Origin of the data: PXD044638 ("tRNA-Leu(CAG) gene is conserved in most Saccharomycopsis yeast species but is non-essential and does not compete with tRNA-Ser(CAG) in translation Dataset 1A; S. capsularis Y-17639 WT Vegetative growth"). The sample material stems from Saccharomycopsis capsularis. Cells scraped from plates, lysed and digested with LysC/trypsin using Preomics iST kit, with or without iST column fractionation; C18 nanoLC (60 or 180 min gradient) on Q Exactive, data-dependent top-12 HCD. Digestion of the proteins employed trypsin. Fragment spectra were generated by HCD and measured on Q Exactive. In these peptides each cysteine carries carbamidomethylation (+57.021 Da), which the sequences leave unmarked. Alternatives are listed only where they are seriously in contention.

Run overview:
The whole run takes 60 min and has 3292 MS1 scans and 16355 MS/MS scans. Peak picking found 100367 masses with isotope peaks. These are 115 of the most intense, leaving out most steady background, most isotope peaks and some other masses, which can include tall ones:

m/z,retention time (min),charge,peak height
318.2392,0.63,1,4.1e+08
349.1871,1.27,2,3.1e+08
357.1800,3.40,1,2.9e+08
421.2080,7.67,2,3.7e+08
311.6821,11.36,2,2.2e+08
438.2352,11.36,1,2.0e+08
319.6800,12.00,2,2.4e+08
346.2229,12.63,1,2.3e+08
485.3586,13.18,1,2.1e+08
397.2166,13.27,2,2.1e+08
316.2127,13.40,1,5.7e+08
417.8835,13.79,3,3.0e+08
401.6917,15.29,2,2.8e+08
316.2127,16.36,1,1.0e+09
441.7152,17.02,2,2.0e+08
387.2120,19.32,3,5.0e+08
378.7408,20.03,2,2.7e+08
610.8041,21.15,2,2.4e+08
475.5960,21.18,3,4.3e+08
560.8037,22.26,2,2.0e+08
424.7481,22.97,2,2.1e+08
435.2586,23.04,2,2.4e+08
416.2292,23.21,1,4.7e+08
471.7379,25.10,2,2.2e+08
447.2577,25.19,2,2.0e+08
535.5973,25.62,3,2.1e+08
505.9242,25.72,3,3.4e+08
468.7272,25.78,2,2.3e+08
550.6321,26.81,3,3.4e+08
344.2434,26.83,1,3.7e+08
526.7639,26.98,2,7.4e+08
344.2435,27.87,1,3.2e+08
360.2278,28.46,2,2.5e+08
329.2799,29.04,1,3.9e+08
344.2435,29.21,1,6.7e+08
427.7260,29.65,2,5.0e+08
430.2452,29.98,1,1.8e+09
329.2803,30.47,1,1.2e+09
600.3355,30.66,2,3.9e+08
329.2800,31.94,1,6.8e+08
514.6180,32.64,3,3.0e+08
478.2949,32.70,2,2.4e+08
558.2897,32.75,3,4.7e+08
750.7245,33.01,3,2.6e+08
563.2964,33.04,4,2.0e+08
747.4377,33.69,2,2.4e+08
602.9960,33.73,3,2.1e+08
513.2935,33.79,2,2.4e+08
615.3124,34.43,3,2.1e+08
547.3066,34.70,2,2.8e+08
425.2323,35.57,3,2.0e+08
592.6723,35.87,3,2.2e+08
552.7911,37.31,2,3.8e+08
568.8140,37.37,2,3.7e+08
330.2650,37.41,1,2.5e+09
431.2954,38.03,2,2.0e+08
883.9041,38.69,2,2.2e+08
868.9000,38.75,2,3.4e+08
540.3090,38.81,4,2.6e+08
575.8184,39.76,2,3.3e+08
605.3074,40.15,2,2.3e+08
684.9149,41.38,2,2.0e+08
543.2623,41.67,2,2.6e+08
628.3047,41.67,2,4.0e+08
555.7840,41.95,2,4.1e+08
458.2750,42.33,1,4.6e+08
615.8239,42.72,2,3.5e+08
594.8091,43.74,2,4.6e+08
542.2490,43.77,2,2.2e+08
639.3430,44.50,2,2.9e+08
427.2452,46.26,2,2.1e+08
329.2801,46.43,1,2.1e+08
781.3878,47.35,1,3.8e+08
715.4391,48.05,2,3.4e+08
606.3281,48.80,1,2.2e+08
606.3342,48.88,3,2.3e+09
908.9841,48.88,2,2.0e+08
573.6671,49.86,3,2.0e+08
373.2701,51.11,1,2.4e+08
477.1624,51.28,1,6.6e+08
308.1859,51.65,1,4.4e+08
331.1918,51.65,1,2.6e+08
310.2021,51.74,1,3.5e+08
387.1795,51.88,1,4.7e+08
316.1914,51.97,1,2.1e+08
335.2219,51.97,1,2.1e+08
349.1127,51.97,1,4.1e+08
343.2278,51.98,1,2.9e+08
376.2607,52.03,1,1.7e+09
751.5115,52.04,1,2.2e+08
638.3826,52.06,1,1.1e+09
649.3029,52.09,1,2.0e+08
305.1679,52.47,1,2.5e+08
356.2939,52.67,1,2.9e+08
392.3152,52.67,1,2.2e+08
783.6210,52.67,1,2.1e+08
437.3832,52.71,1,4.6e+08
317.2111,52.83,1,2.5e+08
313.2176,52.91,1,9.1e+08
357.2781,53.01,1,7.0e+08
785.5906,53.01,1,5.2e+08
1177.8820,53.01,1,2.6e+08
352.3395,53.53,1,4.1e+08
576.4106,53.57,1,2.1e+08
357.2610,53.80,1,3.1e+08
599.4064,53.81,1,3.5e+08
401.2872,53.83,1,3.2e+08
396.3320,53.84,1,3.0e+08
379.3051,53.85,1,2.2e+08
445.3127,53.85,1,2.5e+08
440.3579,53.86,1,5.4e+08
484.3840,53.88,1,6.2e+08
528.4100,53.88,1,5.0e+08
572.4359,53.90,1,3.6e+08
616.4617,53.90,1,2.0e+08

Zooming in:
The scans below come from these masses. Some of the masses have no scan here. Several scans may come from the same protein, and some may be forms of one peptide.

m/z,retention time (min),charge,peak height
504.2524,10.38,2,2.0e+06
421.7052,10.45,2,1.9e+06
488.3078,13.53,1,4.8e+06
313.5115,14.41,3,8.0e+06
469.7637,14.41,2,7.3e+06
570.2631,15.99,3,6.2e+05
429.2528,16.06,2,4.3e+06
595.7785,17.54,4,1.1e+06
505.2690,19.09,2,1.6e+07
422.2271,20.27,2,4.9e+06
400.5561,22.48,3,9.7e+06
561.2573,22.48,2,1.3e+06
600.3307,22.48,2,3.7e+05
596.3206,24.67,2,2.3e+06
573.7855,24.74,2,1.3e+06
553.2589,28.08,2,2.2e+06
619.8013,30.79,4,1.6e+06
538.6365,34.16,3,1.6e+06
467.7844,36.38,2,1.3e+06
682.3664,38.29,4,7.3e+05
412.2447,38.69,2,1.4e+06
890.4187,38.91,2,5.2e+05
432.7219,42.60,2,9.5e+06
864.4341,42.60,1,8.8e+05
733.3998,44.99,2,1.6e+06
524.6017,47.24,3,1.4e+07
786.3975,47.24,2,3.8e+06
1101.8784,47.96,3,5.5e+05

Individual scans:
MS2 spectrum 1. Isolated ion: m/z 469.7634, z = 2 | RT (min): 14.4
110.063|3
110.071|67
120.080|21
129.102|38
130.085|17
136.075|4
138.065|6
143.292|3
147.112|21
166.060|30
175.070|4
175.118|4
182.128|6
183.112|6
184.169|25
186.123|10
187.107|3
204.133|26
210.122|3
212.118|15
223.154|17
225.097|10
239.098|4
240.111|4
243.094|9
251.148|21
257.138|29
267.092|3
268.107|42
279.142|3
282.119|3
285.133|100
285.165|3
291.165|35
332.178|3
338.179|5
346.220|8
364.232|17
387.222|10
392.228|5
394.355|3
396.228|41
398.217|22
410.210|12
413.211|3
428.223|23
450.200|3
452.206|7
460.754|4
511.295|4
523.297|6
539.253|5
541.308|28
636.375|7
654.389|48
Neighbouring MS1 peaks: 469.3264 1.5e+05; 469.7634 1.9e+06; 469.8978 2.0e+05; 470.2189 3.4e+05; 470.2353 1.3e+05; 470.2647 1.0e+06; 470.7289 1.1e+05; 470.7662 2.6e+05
Explained peaks: {"y(1)+ +K": 147.11, "y(2)+ +G": 204.13, "y(3)+ +S": 291.17, "y(4)+ +H": 428.22, "y(5)+ +L": 541.31, "y(6)+ +I": 654.39, "y(7)++ +H": 396.23, "b(2)+ +FH": 285.13, "b(3)+ +I": 398.22, "b(4)+ +L": 511.30, "y(1)-H2O+": 129.10, "y(1)-NH3+": 130.09, "y(2)-H2O+": 186.12, "y(2)-NH3+": 187.11, "y(4)-H2O+": 410.21, "y(5)-H2O+": 523.30, "y(6)-H2O+": 636.38, "y(7)-H2O++": 387.22, "a(2)+": 257.14, "precursor-H2O++": 460.75, "int HI-CO": 223.15, "int HS": 225.10, "int HI": 251.15, "int HSG": 282.12, "int LHS": 338.18, "int HIL": 364.23, "immonium H": 110.07, "immonium F": 120.08}
Proposed sequence: FHILHSGK (prob. 99%)
From: Phosphatidylinositol transfer protein SFH5 (DASC09_014220, A0AAV5QHM1, Saccharomycopsis crataegensis)

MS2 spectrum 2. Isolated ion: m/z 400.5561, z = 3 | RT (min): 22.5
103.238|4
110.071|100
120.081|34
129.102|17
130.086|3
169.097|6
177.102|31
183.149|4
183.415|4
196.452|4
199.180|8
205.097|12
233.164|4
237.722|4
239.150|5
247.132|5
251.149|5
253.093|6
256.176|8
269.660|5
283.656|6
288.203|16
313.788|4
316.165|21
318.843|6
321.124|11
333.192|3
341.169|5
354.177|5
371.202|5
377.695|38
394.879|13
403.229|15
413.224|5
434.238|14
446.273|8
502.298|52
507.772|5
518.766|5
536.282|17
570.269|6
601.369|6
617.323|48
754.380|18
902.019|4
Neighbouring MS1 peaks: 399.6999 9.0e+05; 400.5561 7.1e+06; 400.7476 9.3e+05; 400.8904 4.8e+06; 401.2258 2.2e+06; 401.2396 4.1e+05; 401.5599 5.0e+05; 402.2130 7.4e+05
Explained peaks: {"y(2)+ +VE": 247.13, "y(3)+ +R": 403.23, "y(4)+ +V": 502.30, "y(5)+ +D": 617.32, "y(6)+ +H": 754.38, "y(6)++": 377.70, "y(7)++ +L": 434.24, "y(8)++ +F": 507.77, "y(9)++ +G": 536.28, "b(3)+ +KGF": 333.19, "b(4)+ +L": 446.27, "b(2)-NH3+": 169.10, "b(3)-NH3+": 316.17, "b(5)-NH3++": 283.66, "b(6)-NH3++": 341.17, "precursor-NH3+++": 394.88, "int GF-CO": 177.10, "int GF": 205.10, "int LH": 251.15, "int HD": 253.09, "int VR": 256.18, "int DVR": 371.20, "immonium H": 110.07, "immonium F": 120.08}
Proposed sequence: KGFLHDVRVE (prob. 99%)
From: Pyruvate dehydrogenase E1 component subunit alpha (DASC09_014810, A0AAV5QHQ6, Saccharomycopsis crataegensis)

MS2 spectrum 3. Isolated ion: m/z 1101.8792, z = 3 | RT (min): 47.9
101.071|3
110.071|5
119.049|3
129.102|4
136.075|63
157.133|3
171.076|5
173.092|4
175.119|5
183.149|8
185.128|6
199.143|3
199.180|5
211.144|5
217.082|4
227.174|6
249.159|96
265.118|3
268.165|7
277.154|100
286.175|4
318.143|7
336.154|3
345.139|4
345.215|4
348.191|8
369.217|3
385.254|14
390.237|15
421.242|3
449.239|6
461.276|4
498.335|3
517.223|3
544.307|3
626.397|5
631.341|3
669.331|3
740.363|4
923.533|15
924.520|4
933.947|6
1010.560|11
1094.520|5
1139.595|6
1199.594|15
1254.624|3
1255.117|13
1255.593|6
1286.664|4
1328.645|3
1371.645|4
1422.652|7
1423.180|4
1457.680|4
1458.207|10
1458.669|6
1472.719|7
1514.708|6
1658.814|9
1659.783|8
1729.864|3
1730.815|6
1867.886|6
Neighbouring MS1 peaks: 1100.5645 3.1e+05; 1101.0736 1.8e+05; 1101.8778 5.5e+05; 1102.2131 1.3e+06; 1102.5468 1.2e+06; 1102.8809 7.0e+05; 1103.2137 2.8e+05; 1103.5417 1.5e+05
Explained peaks: {"y(1)+ +R": 175.12, "y(3)+ +PI": 385.25, "y(4)+ +L": 498.34, "y(5)+ +Q": 626.40, "y(8)+ +PAE": 923.53, "y(9)+ +S": 1010.56, "y(10)+ +E": 1139.60, "y(11)+ +F": 1286.66, "y(14)+ +GEW": 1658.81, "y(15)+ +A": 1729.86, "y(16)++ +H": 933.95, "y(19)++ +SAY": 1094.52, "y(21)++ +PI": 1199.59, "y(24)++ +SEQ": 1371.65, "y(26)++ +AT": 1457.68, "b(2)+ +YL": 277.15, "b(3)+ +I": 390.24, "b(4)+ +A": 461.28, "y(6)-H2O++": 369.22, "y(22)-H2O++": 1254.62, "y(22)-NH3++": 1255.12, "b(5)-H2O+": 544.31, "b(6)-H2O+": 631.34, "a(2)+": 249.16, "int IA-CO": 157.13, "int AT": 173.09, "int PI-CO": 183.15, "int IA": 185.13, "int LI-CO": 199.18, "int PI": 211.14, "int SE": 217.08, "int LI": 227.17, "int IAT-H2O": 268.17, "int IAT": 286.18, "int SEQ": 345.14, "int PISAYH": 669.33, "immonium Q": 101.07, "immonium H": 110.07, "immonium Y": 136.08}
Proposed sequence: YLIATSEQPISAYHAGEWFESPAEQLPIR (prob. 99%)
From: serine--tRNA ligase (DASC09_045240, A0AAV5QRX1, Saccharomycopsis crataegensis)

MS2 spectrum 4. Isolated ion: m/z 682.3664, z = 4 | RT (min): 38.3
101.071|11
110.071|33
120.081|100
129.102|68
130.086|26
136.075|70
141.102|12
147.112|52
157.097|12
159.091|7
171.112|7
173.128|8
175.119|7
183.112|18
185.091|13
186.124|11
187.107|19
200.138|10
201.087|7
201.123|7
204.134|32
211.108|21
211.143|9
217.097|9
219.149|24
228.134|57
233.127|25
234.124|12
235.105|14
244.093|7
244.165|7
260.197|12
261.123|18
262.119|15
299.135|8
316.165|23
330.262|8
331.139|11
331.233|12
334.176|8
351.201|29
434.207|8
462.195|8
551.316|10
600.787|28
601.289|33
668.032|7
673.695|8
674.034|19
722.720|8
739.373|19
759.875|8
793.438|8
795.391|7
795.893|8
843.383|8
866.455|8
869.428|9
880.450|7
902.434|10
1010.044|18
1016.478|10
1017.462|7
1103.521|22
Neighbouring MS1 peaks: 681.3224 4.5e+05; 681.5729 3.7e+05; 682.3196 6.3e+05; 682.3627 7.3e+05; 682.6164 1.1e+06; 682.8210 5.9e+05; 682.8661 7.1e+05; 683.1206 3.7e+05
Explained peaks: {"y(1)+ +K": 147.11, "y(2)+ +L": 260.20, "y(3)+ +A": 331.23, "y(16)++": 793.44, "y(20)++": 1010.04, "y(20)+++": 673.70, "y(21)+++ +F": 722.72, "b(2)+ +IN": 228.13, "y(1)-H2O+": 129.10, "y(1)-NH3+": 130.09, "b(2)-NH3+": 211.11, "a(2)+": 200.14, "int FPA": 316.17, "int FSV": 334.18, "immonium Q": 101.07, "immonium H": 110.07, "immonium F": 120.08, "y(20)+++ 13C": 674.03}
Proposed sequence: INFSVFPAHQGGPHNHTISALAVALK (prob. 90%)
From: Serine hydroxymethyltransferase (DASC09_007860, A0AAV5QFL8, Saccharomycopsis crataegensis)

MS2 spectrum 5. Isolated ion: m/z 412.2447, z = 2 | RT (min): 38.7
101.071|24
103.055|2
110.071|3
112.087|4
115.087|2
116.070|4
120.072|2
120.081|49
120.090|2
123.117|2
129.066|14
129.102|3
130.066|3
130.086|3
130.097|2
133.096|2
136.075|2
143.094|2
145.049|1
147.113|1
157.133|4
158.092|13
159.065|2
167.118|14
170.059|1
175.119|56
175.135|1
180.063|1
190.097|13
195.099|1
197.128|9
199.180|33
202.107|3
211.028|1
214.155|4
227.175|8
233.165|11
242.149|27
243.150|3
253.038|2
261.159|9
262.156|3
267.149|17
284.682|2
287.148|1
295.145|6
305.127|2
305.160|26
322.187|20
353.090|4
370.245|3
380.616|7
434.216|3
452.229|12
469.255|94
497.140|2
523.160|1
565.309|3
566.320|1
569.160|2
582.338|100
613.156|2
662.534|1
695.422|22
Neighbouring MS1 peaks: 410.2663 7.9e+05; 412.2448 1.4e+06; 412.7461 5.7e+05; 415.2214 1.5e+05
Explained peaks: {"y(1)+ +R": 175.12, "y(2)+ +F": 322.19, "y(3)+ +F": 469.26, "y(4)+ +I": 582.34, "y(5)+ +I": 695.42, "b(2)+ +GA": 129.07, "b(3)+ +I": 242.15, "y(1)-NH3+": 158.09, "y(2)-NH3+": 305.16, "y(3)-NH3+": 452.23, "y(4)-NH3+": 565.31, "a(2)+": 101.07, "a(3)+": 214.16, "int II-CO": 199.18, "int II": 227.18, "int IF-CO": 233.17, "int IF": 261.16, "int FF-CO": 267.15, "int FF": 295.15, "immonium R-NH3": 112.09, "immonium F": 120.08}
Proposed sequence: GAIIFFR (prob. 98%)
From: Serine hydroxymethyltransferase (DASC09_007860, A0AAV5QFL8, Saccharomycopsis crataegensis)

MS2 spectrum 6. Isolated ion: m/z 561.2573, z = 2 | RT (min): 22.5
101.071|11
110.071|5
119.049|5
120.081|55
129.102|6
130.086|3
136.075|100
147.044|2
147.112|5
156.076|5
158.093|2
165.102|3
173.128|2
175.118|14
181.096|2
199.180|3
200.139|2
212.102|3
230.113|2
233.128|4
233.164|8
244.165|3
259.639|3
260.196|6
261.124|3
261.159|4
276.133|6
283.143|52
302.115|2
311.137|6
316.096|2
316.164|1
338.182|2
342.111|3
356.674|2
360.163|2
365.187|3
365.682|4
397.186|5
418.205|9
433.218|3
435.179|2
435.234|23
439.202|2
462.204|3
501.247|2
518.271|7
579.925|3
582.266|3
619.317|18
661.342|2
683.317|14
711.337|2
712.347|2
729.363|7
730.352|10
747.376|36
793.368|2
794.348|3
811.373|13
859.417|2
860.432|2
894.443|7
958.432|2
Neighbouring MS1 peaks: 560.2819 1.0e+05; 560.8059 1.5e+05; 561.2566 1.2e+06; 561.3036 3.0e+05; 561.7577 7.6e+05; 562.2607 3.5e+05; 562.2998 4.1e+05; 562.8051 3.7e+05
Explained peaks: {"y(1)+ +R": 175.12, "y(2)+ +Y": 338.18, "y(3)+ +P": 435.23, "y(4)+ +M[Oxidation]": 582.27, "y(5)+ +T": 683.32, "y(6)+ +Q": 811.37, "y(7)+ +F": 958.43, "b(2)+ +YF": 311.14, "b(3)+ +Q": 439.20, "y(1)-NH3+": 158.09, "y(3)-NH3+": 418.21, "y(4)-CH4SO+": 518.27, "y(5)-CH4SO+": 619.32, "y(6)-CH4SO+": 747.38, "y(6)-H2O+": 793.37, "y(6)-NH3+": 794.35, "y(6)-H2O++": 397.19, "y(7)-CH4SO+": 894.44, "a(2)+": 283.14, "int QT-H2O": 212.10, "int QT": 230.11, "int PY-CO": 233.13, "int PY": 261.12, "int FQ": 276.13, "immonium Q": 101.07, "immonium F": 120.08, "immonium Y": 136.08}
Proposed sequence: YFQTM[Oxidation]PYR (prob. 99%)
From: Serine hydroxymethyltransferase (DASC09_007860, A0AAV5QFL8, Saccharomycopsis crataegensis)

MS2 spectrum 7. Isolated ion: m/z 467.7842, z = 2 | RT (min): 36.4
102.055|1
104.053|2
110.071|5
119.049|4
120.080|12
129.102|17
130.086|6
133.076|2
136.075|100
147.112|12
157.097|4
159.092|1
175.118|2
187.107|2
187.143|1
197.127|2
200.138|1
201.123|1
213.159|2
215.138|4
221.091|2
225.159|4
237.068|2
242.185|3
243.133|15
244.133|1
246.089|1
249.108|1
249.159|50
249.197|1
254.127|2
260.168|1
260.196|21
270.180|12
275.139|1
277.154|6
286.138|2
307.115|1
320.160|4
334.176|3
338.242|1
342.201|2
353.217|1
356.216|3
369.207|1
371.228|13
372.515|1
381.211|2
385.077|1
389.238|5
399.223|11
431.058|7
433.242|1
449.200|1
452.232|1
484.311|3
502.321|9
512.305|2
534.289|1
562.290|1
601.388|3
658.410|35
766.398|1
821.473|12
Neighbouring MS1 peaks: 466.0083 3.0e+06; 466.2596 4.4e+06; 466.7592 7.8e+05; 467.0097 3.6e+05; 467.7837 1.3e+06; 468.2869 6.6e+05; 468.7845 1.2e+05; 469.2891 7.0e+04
Explained peaks: {"y(1)+ +K": 147.11, "y(2)+ +L": 260.20, "y(3)+ +E": 389.24, "y(4)+ +L": 502.32, "y(5)+ +V": 601.39, "y(6)+ +G": 658.41, "y(7)+ +Y": 821.47, "b(2)+ +LY": 277.15, "b(3)+ +G": 334.18, "b(4)+ +V": 433.24, "y(1)-H2O+": 129.10, "y(1)-NH3+": 130.09, "y(2)-H2O+": 242.19, "y(3)-H2O+": 371.23, "y(4)-H2O+": 484.31, "a(2)+": 249.16, "int GV": 157.10, "int VL": 213.16, "int LE-CO": 215.14, "int YG": 221.09, "int LE": 243.13, "int GVL": 270.18, "int YGV": 320.16, "int VLE": 342.20, "int LEL": 356.22, "int GVLE": 399.22, "immonium E": 102.06, "immonium Y": 136.08}
Proposed sequence: LYGVLELK (prob. 99%)
From: Glutathione S-transferase (DASC09_007790, A0AAV5QFL2, Saccharomycopsis crataegensis)

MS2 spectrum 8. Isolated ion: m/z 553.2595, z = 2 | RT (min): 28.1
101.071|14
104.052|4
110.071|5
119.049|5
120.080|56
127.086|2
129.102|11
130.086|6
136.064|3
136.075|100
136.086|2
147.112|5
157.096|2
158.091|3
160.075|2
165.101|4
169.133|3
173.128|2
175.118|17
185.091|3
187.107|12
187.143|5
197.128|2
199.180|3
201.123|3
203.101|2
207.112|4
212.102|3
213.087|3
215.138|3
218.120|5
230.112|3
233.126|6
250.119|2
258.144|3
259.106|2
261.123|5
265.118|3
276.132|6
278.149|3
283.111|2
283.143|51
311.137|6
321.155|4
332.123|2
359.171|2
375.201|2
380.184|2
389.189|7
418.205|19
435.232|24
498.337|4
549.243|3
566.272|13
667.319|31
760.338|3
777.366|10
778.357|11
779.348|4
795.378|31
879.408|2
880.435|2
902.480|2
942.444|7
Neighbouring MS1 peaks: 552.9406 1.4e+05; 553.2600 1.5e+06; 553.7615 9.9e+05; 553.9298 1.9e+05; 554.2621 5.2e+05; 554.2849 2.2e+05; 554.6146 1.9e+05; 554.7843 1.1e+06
Relative to scan 6, the neutral mass is about 16.00 Da lighter. The peaks in common include scan 6's b(2)+, y(1)+ and y(3)+. Moved by the same mass: that scan's y(4)+ to 566.27, y(5)+ to 667.32, y(6)+ to 795.38, y(7)+ to 942.44.
Explained peaks: {"y(1)+ +R": 175.12, "y(3)+ +PY": 435.23, "y(4)+ +M": 566.27, "y(5)+ +T": 667.32, "y(6)+ +Q": 795.38, "y(7)+ +F": 942.44, "b(2)+ +YF": 311.14, "y(1)-NH3+": 158.09, "y(2)-NH3+": 321.16, "y(3)-NH3+": 418.21, "y(4)-NH3+": 549.24, "y(6)-H2O+": 777.37, "y(6)-NH3+": 778.36, "y(6)-H2O++": 389.19, "a(2)+": 283.14, "int QT-H2O": 212.10, "int QT": 230.11, "int PY-CO": 233.13, "int PY": 261.12, "int FQ": 276.13, "immonium Q": 101.07, "immonium M": 104.05, "immonium F": 120.08, "immonium Y": 136.08}
Proposed sequence: YFQTMPYR (prob. 99%)
From: Serine hydroxymethyltransferase (DASC09_007860, A0AAV5QFL8, Saccharomycopsis crataegensis)

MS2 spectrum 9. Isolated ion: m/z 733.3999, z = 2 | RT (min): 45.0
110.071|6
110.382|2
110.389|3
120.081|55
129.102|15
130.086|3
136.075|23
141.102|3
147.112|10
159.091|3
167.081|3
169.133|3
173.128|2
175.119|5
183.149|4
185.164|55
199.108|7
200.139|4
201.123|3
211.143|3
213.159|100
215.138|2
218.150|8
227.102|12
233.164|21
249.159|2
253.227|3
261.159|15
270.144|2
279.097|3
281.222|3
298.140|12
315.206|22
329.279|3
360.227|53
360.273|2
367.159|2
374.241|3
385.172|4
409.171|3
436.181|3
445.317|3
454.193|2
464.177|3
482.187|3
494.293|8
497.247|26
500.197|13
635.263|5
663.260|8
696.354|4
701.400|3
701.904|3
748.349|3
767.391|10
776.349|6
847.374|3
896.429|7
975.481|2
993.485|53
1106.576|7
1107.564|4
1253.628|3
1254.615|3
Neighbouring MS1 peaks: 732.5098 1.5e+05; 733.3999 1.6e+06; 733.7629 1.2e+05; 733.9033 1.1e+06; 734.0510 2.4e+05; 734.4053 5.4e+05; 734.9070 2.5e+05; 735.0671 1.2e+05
Explained peaks: {"y(1)+ +K": 147.11, "y(2)+ +A": 218.15, "y(4)+ +YI": 494.29, "y(6)+ +SD": 696.35, "y(7)+ +A": 767.39, "y(8)+ +E": 896.43, "y(9)+ +P": 993.49, "y(9)++": 497.25, "y(10)+ +L": 1106.58, "y(11)+ +F": 1253.63, "b(2)+ +VL": 213.16, "b(3)+ +F": 360.23, "y(1)-H2O+": 129.10, "y(1)-NH3+": 130.09, "y(2)-H2O+": 200.14, "y(2)-NH3+": 201.12, "y(9)-H2O+": 975.48, "a(2)+": 185.16, "int LP-CO": 183.15, "int PE-CO": 199.11, "int LP": 211.14, "int PE": 227.10, "int LF-CO": 233.16, "int LF": 261.16, "int DY": 279.10, "int PEA": 298.14, "int LFL": 374.24, "int PEAS": 385.17, "int PEASD": 500.20, "int PEASDY": 663.26, "immonium F": 120.08, "immonium Y": 136.08}
Proposed sequence: VLFLPEASDYIAK (prob. 99%)
From: Hydrolase (DASC09_030040, A0AAV5QLS4, Saccharomycopsis crataegensis)

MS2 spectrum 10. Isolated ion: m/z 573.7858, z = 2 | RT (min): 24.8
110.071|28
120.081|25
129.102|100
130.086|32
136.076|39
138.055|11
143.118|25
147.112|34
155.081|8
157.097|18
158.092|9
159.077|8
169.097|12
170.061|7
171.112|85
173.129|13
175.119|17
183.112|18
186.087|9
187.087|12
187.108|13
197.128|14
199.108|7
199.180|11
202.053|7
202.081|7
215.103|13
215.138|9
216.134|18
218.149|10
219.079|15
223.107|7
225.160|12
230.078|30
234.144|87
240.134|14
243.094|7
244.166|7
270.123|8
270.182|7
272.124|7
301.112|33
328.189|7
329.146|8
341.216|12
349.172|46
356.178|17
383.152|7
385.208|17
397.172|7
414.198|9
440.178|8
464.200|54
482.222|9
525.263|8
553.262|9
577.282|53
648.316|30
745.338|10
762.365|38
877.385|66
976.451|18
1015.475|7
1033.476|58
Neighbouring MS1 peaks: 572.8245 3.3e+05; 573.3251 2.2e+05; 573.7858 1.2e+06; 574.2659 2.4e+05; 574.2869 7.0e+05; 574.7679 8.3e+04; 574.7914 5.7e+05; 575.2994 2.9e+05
Explained peaks: none made
Proposed sequence: no peptide assigned

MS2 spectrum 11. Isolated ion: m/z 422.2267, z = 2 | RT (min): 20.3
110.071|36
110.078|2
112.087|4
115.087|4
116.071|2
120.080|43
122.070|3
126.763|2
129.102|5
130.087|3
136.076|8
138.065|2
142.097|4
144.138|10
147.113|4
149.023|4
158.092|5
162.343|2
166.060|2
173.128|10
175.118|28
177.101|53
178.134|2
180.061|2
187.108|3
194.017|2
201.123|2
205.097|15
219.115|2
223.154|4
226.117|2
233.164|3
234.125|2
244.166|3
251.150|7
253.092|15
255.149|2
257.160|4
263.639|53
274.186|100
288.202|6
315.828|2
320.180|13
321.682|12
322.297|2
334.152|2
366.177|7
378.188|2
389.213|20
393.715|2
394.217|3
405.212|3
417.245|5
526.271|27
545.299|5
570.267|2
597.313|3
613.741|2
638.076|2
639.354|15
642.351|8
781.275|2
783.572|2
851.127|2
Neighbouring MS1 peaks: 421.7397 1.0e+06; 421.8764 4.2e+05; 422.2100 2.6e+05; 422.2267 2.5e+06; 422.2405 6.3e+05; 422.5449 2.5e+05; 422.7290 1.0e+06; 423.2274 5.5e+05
Explained peaks: {"y(1)+ +R": 175.12, "y(2)+ +V": 274.19, "y(3)+ +D": 389.21, "y(4)+ +H": 526.27, "y(4)++": 263.64, "y(5)+ +L": 639.35, "y(5)++": 320.18, "y(6)++ +F": 393.72, "b(2)+ +GF": 205.10, "b(5)+ +LHD": 570.27, "y(1)-NH3+": 158.09, "y(2)-NH3+": 257.16, "b(4)-H2O++": 219.12, "a(2)+": 177.10, "int LH-CO": 223.15, "int LH": 251.15, "int HD": 253.09, "int LHD": 366.18, "immonium H": 110.07, "immonium R-NH3": 112.09, "immonium F": 120.08}
Proposed sequence: GFLHDVR (prob. 95%)
From: Pyruvate dehydrogenase E1 component subunit alpha (DASC09_014810, A0AAV5QHQ6, Saccharomycopsis crataegensis)

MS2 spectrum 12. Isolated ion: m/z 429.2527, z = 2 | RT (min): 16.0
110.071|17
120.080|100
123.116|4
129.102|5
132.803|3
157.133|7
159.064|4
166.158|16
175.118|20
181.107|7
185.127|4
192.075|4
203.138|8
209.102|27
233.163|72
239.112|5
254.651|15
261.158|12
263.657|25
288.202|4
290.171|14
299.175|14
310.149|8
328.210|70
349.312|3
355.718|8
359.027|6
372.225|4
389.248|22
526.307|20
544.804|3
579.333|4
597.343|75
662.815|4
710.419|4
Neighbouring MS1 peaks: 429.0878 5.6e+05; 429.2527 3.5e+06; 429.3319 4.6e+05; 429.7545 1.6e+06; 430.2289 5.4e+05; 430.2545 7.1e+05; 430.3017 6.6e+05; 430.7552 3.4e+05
Explained peaks: {"y(1)+ +R": 175.12, "y(2)+ +I": 288.20, "y(3)+ +T": 389.25, "y(4)+ +H": 526.31, "y(4)++": 263.66, "y(5)+ +A": 597.34, "y(5)++": 299.18, "y(6)++ +I": 355.72, "b(2)+ +FI": 261.16, "y(3)-NH3+": 372.23, "y(4)-H2O++": 254.65, "y(5)-H2O+": 579.33, "y(5)-H2O++": 290.17, "a(2)+": 233.16, "int IA-CO": 157.13, "int AH-CO": 181.11, "int IA": 185.13, "int AH": 209.10, "int HT": 239.11, "int AHT": 310.15, "immonium H": 110.07, "immonium F": 120.08}
Proposed sequence: FIAHTIR (prob. 99%)
From: Fructose-1,6-bisphosphatase (DASC09_026100, A0AAV5QLR1, Saccharomycopsis crataegensis)

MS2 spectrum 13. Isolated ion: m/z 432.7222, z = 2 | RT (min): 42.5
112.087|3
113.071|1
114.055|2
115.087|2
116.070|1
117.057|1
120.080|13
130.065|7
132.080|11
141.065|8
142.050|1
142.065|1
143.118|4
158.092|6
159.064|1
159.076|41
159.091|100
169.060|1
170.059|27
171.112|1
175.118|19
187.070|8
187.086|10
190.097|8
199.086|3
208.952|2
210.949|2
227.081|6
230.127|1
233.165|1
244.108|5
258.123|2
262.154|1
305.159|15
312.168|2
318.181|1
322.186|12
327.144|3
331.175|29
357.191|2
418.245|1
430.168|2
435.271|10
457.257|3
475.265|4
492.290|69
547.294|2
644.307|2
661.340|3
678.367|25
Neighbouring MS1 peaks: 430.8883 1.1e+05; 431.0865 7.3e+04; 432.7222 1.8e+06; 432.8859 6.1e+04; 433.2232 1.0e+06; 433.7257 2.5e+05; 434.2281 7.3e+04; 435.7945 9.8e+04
Explained peaks: {"y(1)+ +R": 175.12, "y(2)+ +F": 322.19, "y(3)+ +I": 435.27, "y(4)+ +G": 492.29, "y(5)+ +W": 678.37, "b(2)+ +DA": 187.07, "b(4)+ +WG": 430.17, "y(1)-NH3+": 158.09, "y(2)-NH3+": 305.16, "y(3)-NH3+": 418.25, "y(4)-NH3+": 475.27, "y(5)-NH3+": 661.34, "y(5)-NH3++": 331.18, "b(2)-H2O+": 169.06, "a(2)+": 159.08, "int GI-CO": 143.12, "int GI": 171.11, "int AW-CO": 230.13, "int WG": 244.11, "int AW": 258.12, "int GIF": 318.18, "int WGI": 357.19, "immonium R-NH3": 112.09, "immonium F": 120.08, "immonium W": 159.09}
Proposed sequence: DAWGIFR (prob. 99%)
From: serine--tRNA ligase (DASC09_045240, A0AAV5QRX1, Saccharomycopsis crataegensis)

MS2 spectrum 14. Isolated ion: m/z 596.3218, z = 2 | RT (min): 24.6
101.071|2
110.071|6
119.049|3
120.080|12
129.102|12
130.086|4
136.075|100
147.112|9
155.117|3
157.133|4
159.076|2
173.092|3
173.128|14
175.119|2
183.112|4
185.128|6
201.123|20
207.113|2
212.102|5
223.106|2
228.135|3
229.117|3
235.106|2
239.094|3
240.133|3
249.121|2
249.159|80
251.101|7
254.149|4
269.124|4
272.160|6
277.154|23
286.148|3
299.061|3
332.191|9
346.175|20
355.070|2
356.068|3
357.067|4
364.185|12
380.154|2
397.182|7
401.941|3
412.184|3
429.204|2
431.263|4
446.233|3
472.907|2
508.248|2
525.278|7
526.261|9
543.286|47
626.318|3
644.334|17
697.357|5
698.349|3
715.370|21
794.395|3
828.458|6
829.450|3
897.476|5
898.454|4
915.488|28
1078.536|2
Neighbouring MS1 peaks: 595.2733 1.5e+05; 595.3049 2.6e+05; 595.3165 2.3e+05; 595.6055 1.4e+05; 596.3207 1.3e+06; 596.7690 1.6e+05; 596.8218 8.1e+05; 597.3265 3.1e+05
Explained peaks: {"y(1)+ +K": 147.11, "y(3)+ +GQ": 332.19, "y(4)+ +N": 446.23, "y(5)+ +P": 543.29, "y(6)+ +T": 644.33, "y(7)+ +A": 715.37, "y(8)+ +L": 828.46, "y(9)+ +S": 915.49, "b(2)+ +LY": 277.15, "b(3)+ +S": 364.19, "y(1)-H2O+": 129.10, "y(1)-NH3+": 130.09, "y(4)-NH3+": 429.20, "y(5)-NH3+": 526.26, "y(6)-H2O+": 626.32, "y(7)-H2O+": 697.36, "y(7)-NH3+": 698.35, "y(9)-H2O+": 897.48, "y(9)-NH3+": 898.45, "b(3)-H2O+": 346.18, "a(2)+": 249.16, "int LA-CO": 157.13, "int AT": 173.09, "int SL-CO": 173.13, "int SL-H2O": 183.11, "int LA": 185.13, "int SL": 201.12, "int PN": 212.10, "int YS-CO": 223.11, "int YS": 251.10, "int SLA-H2O": 254.15, "int PNG": 269.12, "int SLA": 272.16, "int PNGQ": 397.18, "immonium Q": 101.07, "immonium Y": 136.08}
Proposed sequence: LYSLATPNGQK (prob. 99%)
From: Glutathione S-transferase (DASC09_007790, A0AAV5QFL2, Saccharomycopsis crataegensis)

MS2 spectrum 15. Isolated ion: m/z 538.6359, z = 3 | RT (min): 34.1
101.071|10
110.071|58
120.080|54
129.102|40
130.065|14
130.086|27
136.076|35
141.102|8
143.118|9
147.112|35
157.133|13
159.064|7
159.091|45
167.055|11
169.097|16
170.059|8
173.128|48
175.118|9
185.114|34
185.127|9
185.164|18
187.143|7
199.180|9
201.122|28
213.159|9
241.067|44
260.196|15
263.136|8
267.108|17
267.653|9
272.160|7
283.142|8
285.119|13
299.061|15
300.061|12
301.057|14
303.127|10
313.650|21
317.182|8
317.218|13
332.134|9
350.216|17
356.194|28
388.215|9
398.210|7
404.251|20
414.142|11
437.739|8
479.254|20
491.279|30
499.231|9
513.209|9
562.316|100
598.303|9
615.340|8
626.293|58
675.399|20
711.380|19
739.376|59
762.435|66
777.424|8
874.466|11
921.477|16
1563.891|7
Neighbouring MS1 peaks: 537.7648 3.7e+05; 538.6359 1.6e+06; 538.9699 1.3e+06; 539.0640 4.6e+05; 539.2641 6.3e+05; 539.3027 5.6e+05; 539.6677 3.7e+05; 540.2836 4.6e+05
Explained peaks: {"y(1)+ +K": 147.11, "y(2)+ +I": 260.20, "y(3)+ +G": 317.22, "y(4)+ +S": 404.25, "y(5)+ +S": 491.28, "y(6)+ +A": 562.32, "y(7)+ +I": 675.40, "y(8)+ +S": 762.44, "b(2)+ +VI": 213.16, "b(3)+ +H": 350.22, "b(4)+ +E": 479.25, "b(5)+ +M[Oxidation]": 626.29, "b(5)++": 313.65, "b(6)+ +L": 739.38, "y(1)-H2O+": 129.10, "y(1)-NH3+": 130.09, "b(8)-H2O+": 921.48, "a(2)+": 185.16, "a(5)+": 598.30, "a(6)+": 711.38, "int IA-CO": 157.13, "int LS-CO": 173.13, "int IA": 185.13, "int LS": 201.12, "int HE": 267.11, "int SIA": 272.16, "int ASSG": 303.13, "int HEM[Oxidation]": 414.14, "immonium H": 110.07}
Proposed sequence: VIHEM[Oxidation]LLSIASSGIK (prob. 99%)
From: Glutamate decarboxylase (DASC09_044590, A0AAV5QQV8, Saccharomycopsis crataegensis)

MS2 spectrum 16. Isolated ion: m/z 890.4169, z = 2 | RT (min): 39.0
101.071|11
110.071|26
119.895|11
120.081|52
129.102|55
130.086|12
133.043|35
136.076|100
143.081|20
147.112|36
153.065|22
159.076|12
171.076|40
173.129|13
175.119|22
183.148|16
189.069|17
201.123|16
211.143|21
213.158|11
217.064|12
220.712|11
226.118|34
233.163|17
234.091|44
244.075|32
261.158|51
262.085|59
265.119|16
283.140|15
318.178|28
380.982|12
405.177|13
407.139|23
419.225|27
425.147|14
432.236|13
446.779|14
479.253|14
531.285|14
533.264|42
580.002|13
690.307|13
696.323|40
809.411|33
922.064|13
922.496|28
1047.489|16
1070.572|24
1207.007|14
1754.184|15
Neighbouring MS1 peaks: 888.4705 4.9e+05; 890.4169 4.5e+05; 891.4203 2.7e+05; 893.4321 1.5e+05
Explained peaks: {"y(1)+ +K": 147.11, "y(2)+ +N": 261.16, "y(3)+ +G": 318.18, "y(4)+ +T": 419.23, "y(5)+ +N": 533.26, "y(6)+ +Y": 696.32, "y(7)+ +L": 809.41, "y(8)+ +L": 922.50, "b(2)+ +CT": 262.09, "b(3)+ +Y": 425.15, "y(1)-H2O+": 129.10, "y(1)-NH3+": 130.09, "b(2)-H2O+": 244.08, "b(3)-H2O+": 407.14, "a(1)+": 133.04, "a(2)+": 234.09, "int GT": 159.08, "int TY": 265.12, "immonium F": 120.08, "immonium Y": 136.08}
Proposed sequence: CTYGTGAFLLYNTGNK (prob. 99%)
From: glycerol kinase (DASC09_035780, A0AAV5QQ15, Saccharomycopsis crataegensis)

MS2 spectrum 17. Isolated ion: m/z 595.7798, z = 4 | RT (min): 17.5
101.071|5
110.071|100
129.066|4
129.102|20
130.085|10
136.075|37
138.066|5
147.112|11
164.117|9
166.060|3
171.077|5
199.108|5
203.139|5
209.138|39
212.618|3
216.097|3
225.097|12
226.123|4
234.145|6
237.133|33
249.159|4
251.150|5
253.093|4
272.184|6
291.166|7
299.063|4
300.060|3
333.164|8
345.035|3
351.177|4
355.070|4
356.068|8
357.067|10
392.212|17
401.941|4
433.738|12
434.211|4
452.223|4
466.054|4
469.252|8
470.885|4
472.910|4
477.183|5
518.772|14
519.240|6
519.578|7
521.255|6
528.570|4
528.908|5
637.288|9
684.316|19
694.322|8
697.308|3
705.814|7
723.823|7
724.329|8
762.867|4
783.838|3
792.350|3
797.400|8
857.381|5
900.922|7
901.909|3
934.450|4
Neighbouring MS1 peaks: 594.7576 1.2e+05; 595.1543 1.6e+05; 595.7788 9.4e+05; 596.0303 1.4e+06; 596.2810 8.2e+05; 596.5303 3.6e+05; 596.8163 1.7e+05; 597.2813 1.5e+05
Explained peaks: {"y(1)+ +K": 147.11, "y(2)+ +S": 234.15, "y(3)+ +G": 291.17, "y(4)+ +T": 392.21, "y(5)+ +E": 521.26, "y(6)+ +Y": 684.32, "y(7)+ +L": 797.40, "y(8)+ +H": 934.45, "y(11)++ +SHD": 637.29, "y(12)++ +H": 705.81, "y(12)+++": 470.89, "y(16)++": 900.92, "b(2)+ +HV": 237.13, "b(3)+ +N": 351.18, "b(4)+ +T": 452.22, "b(7)+ +QGG": 694.32, "b(8)+ +Y": 857.38, "b(13)++": 723.82, "b(14)++ +H": 792.35, "b(14)+++": 528.57, "b(18)+++": 697.31, "y(1)-H2O+": 129.10, "y(1)-NH3+": 130.09, "b(3)-H2O+": 333.16, "b(4)-H2O+": 434.21, "b(14)-NH3++": 783.84, "a(2)+": 209.14, "int NT": 216.10, "int HS": 225.10, "int LH": 251.15, "int HD": 253.09, "int HSHD": 477.18, "immonium Q": 101.07, "immonium H": 110.07, "immonium Y": 136.08, "b(14)+++ 13C": 528.91, "b(13)++ 13C": 724.33}
Proposed sequence: HVNTQGGYLHSHDHLYETGSK (prob. 99%)
From: Dolichyl-phosphate-mannose--protein mannosyltransferase (DASC09_027230, A0AAV5QMK5, Saccharomycopsis crataegensis)

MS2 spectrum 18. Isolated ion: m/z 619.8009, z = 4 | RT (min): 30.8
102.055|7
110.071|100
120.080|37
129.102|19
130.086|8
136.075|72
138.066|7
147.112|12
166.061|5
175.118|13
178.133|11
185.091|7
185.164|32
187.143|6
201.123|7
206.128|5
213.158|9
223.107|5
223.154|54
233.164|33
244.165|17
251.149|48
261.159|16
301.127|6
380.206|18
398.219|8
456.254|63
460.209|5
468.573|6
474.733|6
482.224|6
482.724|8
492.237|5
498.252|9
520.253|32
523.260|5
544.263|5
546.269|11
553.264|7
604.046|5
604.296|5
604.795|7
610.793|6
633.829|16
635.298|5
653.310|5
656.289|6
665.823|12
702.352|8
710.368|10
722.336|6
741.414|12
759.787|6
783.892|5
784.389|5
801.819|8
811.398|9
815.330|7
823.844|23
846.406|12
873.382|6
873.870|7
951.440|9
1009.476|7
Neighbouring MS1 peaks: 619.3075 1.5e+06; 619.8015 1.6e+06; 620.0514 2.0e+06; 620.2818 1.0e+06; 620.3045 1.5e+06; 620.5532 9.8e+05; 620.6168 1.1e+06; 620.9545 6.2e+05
Explained peaks: {"y(1)+ +R": 175.12, "y(4)+ +PTM[Oxidation]": 520.25, "y(12)++": 665.82, "y(14)+++ +FH[Oxidation]": 544.26, "b(2)+ +HL": 251.15, "b(3)+ +F": 398.22, "b(7)+": 846.41, "b(14)+++": 553.26, "y(4)-CH4SO+": 456.25, "y(12)-CH4SO++": 633.83, "b(3)-H2O+": 380.21, "a(2)+": 223.15, "int SP": 185.09, "int LF-CO": 233.16, "int LF": 261.16, "int FH[Oxidation]": 301.13, "immonium H": 110.07, "immonium F": 120.08, "immonium Y": 136.08}
Proposed sequence: HLFLYGDFH[Oxidation]GNRSPIADPTM[Oxidation]R (prob. 30%)
From: Phosphotransferase (DASC09_027840, A0AAV5QLZ2, Saccharomycopsis crataegensis), if the peptide is right

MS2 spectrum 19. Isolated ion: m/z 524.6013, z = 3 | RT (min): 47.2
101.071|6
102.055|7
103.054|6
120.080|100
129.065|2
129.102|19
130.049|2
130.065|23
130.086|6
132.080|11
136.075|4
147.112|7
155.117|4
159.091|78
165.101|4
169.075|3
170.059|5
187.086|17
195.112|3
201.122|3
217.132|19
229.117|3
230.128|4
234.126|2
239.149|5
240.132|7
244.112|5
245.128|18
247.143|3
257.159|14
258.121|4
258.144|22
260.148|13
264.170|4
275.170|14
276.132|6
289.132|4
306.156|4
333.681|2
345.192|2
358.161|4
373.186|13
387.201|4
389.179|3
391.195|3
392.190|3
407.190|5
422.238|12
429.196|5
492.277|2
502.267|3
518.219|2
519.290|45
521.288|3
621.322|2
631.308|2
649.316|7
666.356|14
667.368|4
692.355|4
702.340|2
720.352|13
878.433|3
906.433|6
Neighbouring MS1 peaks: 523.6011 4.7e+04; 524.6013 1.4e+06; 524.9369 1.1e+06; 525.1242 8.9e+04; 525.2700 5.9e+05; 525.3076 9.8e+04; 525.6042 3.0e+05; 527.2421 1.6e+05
Explained peaks: {"y(1)+ +K": 147.11, "y(2)+ +Q": 275.17, "y(3)+ +F": 422.24, "y(4)+ +P": 519.29, "y(4)++": 260.15, "y(5)+ +F": 666.36, "y(5)++": 333.68, "b(3)+ +KYD": 407.19, "b(5)+ +LE": 649.32, "b(6)+ +A": 720.35, "b(7)+ +W": 906.43, "y(1)-H2O+": 129.10, "y(1)-NH3+": 130.09, "y(2)-H2O+": 257.16, "y(2)-NH3+": 258.14, "b(3)-H2O+": 389.18, "b(4)-H2O+": 502.27, "b(5)-H2O+": 631.31, "b(6)-H2O+": 702.34, "a(2)+": 264.17, "a(5)+": 621.32, "a(6)+": 692.36, "a(7)+": 878.43, "int DL-CO": 201.12, "int FP-CO": 217.13, "int DL": 229.12, "int AW-CO": 230.13, "int FP": 245.13, "int AW": 258.12, "int FQ": 276.13, "int DLE": 358.16, "int PFQ": 373.19, "int DLEA": 429.20, "immonium Q": 101.07, "immonium E": 102.06, "immonium F": 120.08, "immonium Y": 136.08, "immonium W": 159.09}
Proposed sequence: KYDLEAWFPFQK (prob. 99%)
From: serine--tRNA ligase (DASC09_045240, A0AAV5QRX1, Saccharomycopsis crataegensis)

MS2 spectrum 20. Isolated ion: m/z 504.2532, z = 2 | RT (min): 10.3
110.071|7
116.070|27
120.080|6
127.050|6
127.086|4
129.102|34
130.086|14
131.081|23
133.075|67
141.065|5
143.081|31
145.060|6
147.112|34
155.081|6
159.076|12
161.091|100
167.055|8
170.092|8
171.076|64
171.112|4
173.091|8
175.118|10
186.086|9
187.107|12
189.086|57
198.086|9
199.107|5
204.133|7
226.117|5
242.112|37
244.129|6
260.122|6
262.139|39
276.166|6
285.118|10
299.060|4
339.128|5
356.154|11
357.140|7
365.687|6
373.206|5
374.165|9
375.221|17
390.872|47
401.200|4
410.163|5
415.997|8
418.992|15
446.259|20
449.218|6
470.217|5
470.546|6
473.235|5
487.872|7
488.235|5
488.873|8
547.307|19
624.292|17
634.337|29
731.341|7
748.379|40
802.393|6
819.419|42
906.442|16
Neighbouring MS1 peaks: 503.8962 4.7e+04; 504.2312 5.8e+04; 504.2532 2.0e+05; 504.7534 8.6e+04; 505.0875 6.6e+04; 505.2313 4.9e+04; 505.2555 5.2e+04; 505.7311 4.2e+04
Explained peaks: {"y(1)+ +K": 147.11, "y(2)+ +D": 262.14, "y(3)+ +L": 375.22, "y(4)+ +A": 446.26, "y(5)+ +T": 547.31, "y(6)+ +S": 634.34, "y(7)+ +N": 748.38, "y(8)+ +A": 819.42, "y(9)+ +S": 906.44, "b(2)+ +TS": 189.09, "b(3)+ +A": 260.12, "b(4)+ +N": 374.17, "y(1)-H2O+": 129.10, "y(1)-NH3+": 130.09, "y(2)-H2O+": 244.13, "y(7)-H2O++": 365.69, "y(8)-NH3+": 802.39, "b(2)-H2O+": 171.08, "b(3)-H2O+": 242.11, "b(4)-H2O+": 356.15, "b(4)-NH3+": 357.14, "a(2)+": 161.09, "int SA-CO": 131.08, "int SA-H2O": 141.07, "int TA-H2O": 155.08, "int SA": 159.08, "int TA": 173.09, "int AN": 186.09, "int STAL": 373.21, "int TALD": 401.20}
Proposed sequence: TSANSTALDK (prob. 99%)
From: glycerol kinase (DASC09_035780, A0AAV5QQ15, Saccharomycopsis crataegensis)

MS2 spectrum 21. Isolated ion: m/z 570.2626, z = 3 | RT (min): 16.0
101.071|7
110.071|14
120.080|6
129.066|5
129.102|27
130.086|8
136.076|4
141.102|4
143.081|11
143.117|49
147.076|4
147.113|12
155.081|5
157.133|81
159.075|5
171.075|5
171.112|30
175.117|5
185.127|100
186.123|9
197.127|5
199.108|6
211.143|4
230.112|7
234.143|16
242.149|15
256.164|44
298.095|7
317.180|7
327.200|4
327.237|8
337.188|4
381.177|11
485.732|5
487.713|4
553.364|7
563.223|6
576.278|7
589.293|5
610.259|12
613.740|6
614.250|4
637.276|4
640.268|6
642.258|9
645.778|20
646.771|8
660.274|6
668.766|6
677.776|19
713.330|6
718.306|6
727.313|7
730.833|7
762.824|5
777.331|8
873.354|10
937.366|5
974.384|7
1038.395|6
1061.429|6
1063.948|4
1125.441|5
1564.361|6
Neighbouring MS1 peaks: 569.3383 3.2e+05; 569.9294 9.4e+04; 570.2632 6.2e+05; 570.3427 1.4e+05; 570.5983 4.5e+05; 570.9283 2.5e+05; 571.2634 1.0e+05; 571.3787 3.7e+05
Explained peaks: {"y(1)+ +K": 147.11, "y(2)+ +S": 234.14, "y(3)+ +M[Oxidation]": 381.18, "y(5)+ +CV": 640.27, "y(6)+ +H": 777.33, "y(7)+ +C": 937.37, "y(8)+ +T": 1038.40, "y(9)+ +S": 1125.44, "y(9)++": 563.22, "y(10)++ +T": 613.74, "y(11)++ +G": 642.26, "y(12)++ +A": 677.78, "y(13)++ +V": 727.31, "y(14)++ +A": 762.82, "b(2)+ +LA": 185.13, "b(3)+ +A": 256.16, "y(1)-H2O+": 129.10, "y(1)-NH3+": 130.09, "y(3)-CH4SO+": 317.18, "y(5)-CH4SO+": 576.28, "y(6)-CH4SO+": 713.33, "y(11)-CH4SO++": 610.26, "y(12)-CH4SO++": 645.78, "y(12)-H2O++": 668.77, "y(13)-H2O++": 718.31, "y(14)-CH4SO++": 730.83, "a(2)+": 157.13, "int AG-CO": 101.07, "int AG": 129.07, "int AA": 143.08, "int AV-CO": 143.12, "int GT": 159.08, "int AV": 171.11, "int AGT": 230.11, "int AAV": 242.15, "int CH": 298.10, "immonium H": 110.07}
Proposed sequence: LAAVAGTSTCHCVM[Oxidation]SK (prob. 99%)
From: Phosphotransferase (DASC09_027840, A0AAV5QLZ2, Saccharomycopsis crataegensis)

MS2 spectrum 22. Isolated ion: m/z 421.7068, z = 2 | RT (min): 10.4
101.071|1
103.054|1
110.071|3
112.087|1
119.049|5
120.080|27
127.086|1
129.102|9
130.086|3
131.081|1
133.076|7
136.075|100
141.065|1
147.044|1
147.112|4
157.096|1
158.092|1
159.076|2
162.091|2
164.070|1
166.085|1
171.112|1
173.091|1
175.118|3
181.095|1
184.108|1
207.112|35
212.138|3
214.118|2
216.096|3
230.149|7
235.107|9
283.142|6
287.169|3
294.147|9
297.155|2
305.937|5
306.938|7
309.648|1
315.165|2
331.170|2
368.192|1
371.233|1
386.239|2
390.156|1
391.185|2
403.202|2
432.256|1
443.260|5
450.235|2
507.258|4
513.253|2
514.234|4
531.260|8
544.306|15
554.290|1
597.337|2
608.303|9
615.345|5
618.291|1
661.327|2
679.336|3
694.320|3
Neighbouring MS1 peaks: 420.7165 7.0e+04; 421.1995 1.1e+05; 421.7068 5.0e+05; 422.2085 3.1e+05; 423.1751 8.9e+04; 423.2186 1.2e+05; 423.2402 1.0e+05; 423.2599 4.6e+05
Explained peaks: {"y(1)+ +K": 147.11, "y(2)+ +M[Oxidation]": 294.15, "y(4)+ +GV": 450.24, "y(5)+ +G": 507.26, "y(6)+ +T": 608.30, "y(7)+ +A": 679.34, "b(2)+ +YA": 235.11, "y(1)-H2O+": 129.10, "y(1)-NH3+": 130.09, "y(2)-CH4SO+": 230.15, "y(4)-CH4SO+": 386.24, "y(5)-CH4SO+": 443.26, "y(6)-CH4SO+": 544.31, "y(7)-CH4SO+": 615.35, "y(7)-H2O+": 661.33, "y(7)-H2O++": 331.17, "a(2)+": 207.11, "int TG-CO": 131.08, "int TG-H2O": 141.07, "int GV": 157.10, "int TG": 159.08, "int AT": 173.09, "int GGV": 214.12, "int TGG": 216.10, "int TGGV": 315.17, "immonium Y": 136.08}
Proposed sequence: YATGGVM[Oxidation]K (prob. 99%)
From: Rab family GTPase (DASC09_058000, A0AAV5QVB4, Saccharomycopsis crataegensis)

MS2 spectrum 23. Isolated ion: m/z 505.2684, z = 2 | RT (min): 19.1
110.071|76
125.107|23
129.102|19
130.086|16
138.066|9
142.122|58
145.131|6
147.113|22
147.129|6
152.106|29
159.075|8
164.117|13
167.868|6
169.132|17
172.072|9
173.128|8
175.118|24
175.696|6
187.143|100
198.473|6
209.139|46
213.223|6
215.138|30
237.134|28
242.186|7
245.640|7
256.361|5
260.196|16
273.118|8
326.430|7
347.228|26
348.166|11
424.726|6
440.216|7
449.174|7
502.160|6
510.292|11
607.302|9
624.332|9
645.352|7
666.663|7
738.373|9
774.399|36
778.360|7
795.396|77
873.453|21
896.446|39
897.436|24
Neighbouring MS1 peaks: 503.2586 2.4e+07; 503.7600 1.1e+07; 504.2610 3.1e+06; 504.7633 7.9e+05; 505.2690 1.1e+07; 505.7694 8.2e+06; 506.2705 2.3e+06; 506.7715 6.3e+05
Explained peaks: {"y(1)+ +K": 147.11, "y(2)+ +L": 260.20, "y(3)+ +S": 347.23, "y(4)+ +Y": 510.29, "y(5)+ +N": 624.33, "y(6)+ +N": 738.37, "y(7)+ +G": 795.40, "y(8)+ +T": 896.45, "b(2)+ +LT": 215.14, "y(1)-H2O+": 129.10, "y(1)-NH3+": 130.09, "y(2)-H2O+": 242.19, "y(5)-NH3+": 607.30, "y(8)-NH3++": 440.22, "a(2)+": 187.14, "int TG": 159.08, "int GN": 172.07, "int TGN": 273.12, "int GNNY": 449.17}
Proposed sequence: LTGNNYSLK (prob. 99%)
From: Peptidase M24 domain-containing protein (DASC09_042280, A0AAV5QPR5, Saccharomycopsis crataegensis)

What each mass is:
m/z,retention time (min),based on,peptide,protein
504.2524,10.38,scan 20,TSANSTALDK,glycerol kinase (A0AAV5QQ15)
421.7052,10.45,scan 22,YATGGVM[Oxidation]K,Rab family GTPase (A0AAV5QVB4)
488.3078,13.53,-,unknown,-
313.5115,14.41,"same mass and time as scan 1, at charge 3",FHILHSGK,Phosphatidylinositol transfer protein SFH5 (A0AAV5QHM1)
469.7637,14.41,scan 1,FHILHSGK,Phosphatidylinositol transfer protein SFH5 (A0AAV5QHM1)
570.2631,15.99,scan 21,LAAVAGTSTCHCVM[Oxidation]SK,Phosphotransferase (A0AAV5QLZ2)
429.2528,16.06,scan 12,FIAHTIR,"Fructose-1,6-bisphosphatase (A0AAV5QLR1)"
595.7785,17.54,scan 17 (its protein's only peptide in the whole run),HVNTQGGYLHSHDHLYETGSK,Dolichyl-phosphate-mannose--protein mannosyltransferase (A0AAV5QMK5) (rests on one peptide)
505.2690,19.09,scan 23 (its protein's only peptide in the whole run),LTGNNYSLK,Peptidase M24 domain-containing protein (A0AAV5QPR5) (rests on one peptide)
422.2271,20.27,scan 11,GFLHDVR,Pyruvate dehydrogenase E1 component subunit alpha (A0AAV5QHQ6)
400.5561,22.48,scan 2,KGFLHDVRVE,Pyruvate dehydrogenase E1 component subunit alpha (A0AAV5QHQ6)
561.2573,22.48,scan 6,YFQTM[Oxidation]PYR,Serine hydroxymethyltransferase (A0AAV5QFL8)
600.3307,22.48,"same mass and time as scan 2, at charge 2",KGFLHDVRVE,Pyruvate dehydrogenase E1 component subunit alpha (A0AAV5QHQ6)
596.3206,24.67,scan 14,LYSLATPNGQK,Glutathione S-transferase (A0AAV5QFL2)
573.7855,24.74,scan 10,unknown,-
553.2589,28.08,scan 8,YFQTMPYR,Serine hydroxymethyltransferase (A0AAV5QFL8)
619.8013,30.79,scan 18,HLFLYGDFH[Oxidation]GNRSPIADPTM[Oxidation]R (only a guess),"Phosphotransferase (A0AAV5QLZ2), if the peptide is right"
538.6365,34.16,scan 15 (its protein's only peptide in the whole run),VIHEM[Oxidation]LLSIASSGIK,Glutamate decarboxylase (A0AAV5QQV8) (rests on one peptide)
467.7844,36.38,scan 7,LYGVLELK,Glutathione S-transferase (A0AAV5QFL2)
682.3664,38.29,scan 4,INFSVFPAHQGGPHNHTISALAVALK,Serine hydroxymethyltransferase (A0AAV5QFL8)
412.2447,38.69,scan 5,GAIIFFR,Serine hydroxymethyltransferase (A0AAV5QFL8)
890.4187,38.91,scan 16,CTYGTGAFLLYNTGNK,glycerol kinase (A0AAV5QQ15)
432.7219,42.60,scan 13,DAWGIFR,serine--tRNA ligase (A0AAV5QRX1)
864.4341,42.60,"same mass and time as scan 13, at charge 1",DAWGIFR,serine--tRNA ligase (A0AAV5QRX1)
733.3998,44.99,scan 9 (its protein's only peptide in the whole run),VLFLPEASDYIAK,Hydrolase (A0AAV5QLS4) (rests on one peptide)
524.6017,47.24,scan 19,KYDLEAWFPFQK,serine--tRNA ligase (A0AAV5QRX1)
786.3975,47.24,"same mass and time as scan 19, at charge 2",KYDLEAWFPFQK,serine--tRNA ligase (A0AAV5QRX1)
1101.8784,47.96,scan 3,YLIATSEQPISAYHAGEWFESPAEQLPIR,serine--tRNA ligase (A0AAV5QRX1)

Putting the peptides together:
- Scans 2 and 11: 2 peptides of Pyruvate dehydrogenase E1 component subunit alpha (DASC09_014810, A0AAV5QHQ6, Saccharomycopsis crataegensis). These scans cover residues 396-405 of its 405 residues.
- Scans 3, 13 and 19: 3 peptides of serine--tRNA ligase (DASC09_045240, A0AAV5QRX1, Saccharomycopsis crataegensis). These scans cover residues 242-270, 288-294 and 351-362 of its 462 residues.
- Scans 4, 5, 6 and 8: 3 peptides of Serine hydroxymethyltransferase (DASC09_007860, A0AAV5QFL8, Saccharomycopsis crataegensis). These scans cover residues 181-188, 279-285 and 306-331 of its 495 residues.
- Scans 7 and 14: 2 peptides of Glutathione S-transferase (DASC09_007790, A0AAV5QFL2, Saccharomycopsis crataegensis). These scans cover residues 21-31 and 163-170 of its 239 residues.
- Scans 16 and 20: 2 peptides of glycerol kinase (DASC09_035780, A0AAV5QQ15, Saccharomycopsis crataegensis). These scans cover residues 38-47 and 341-356 of its 628 residues.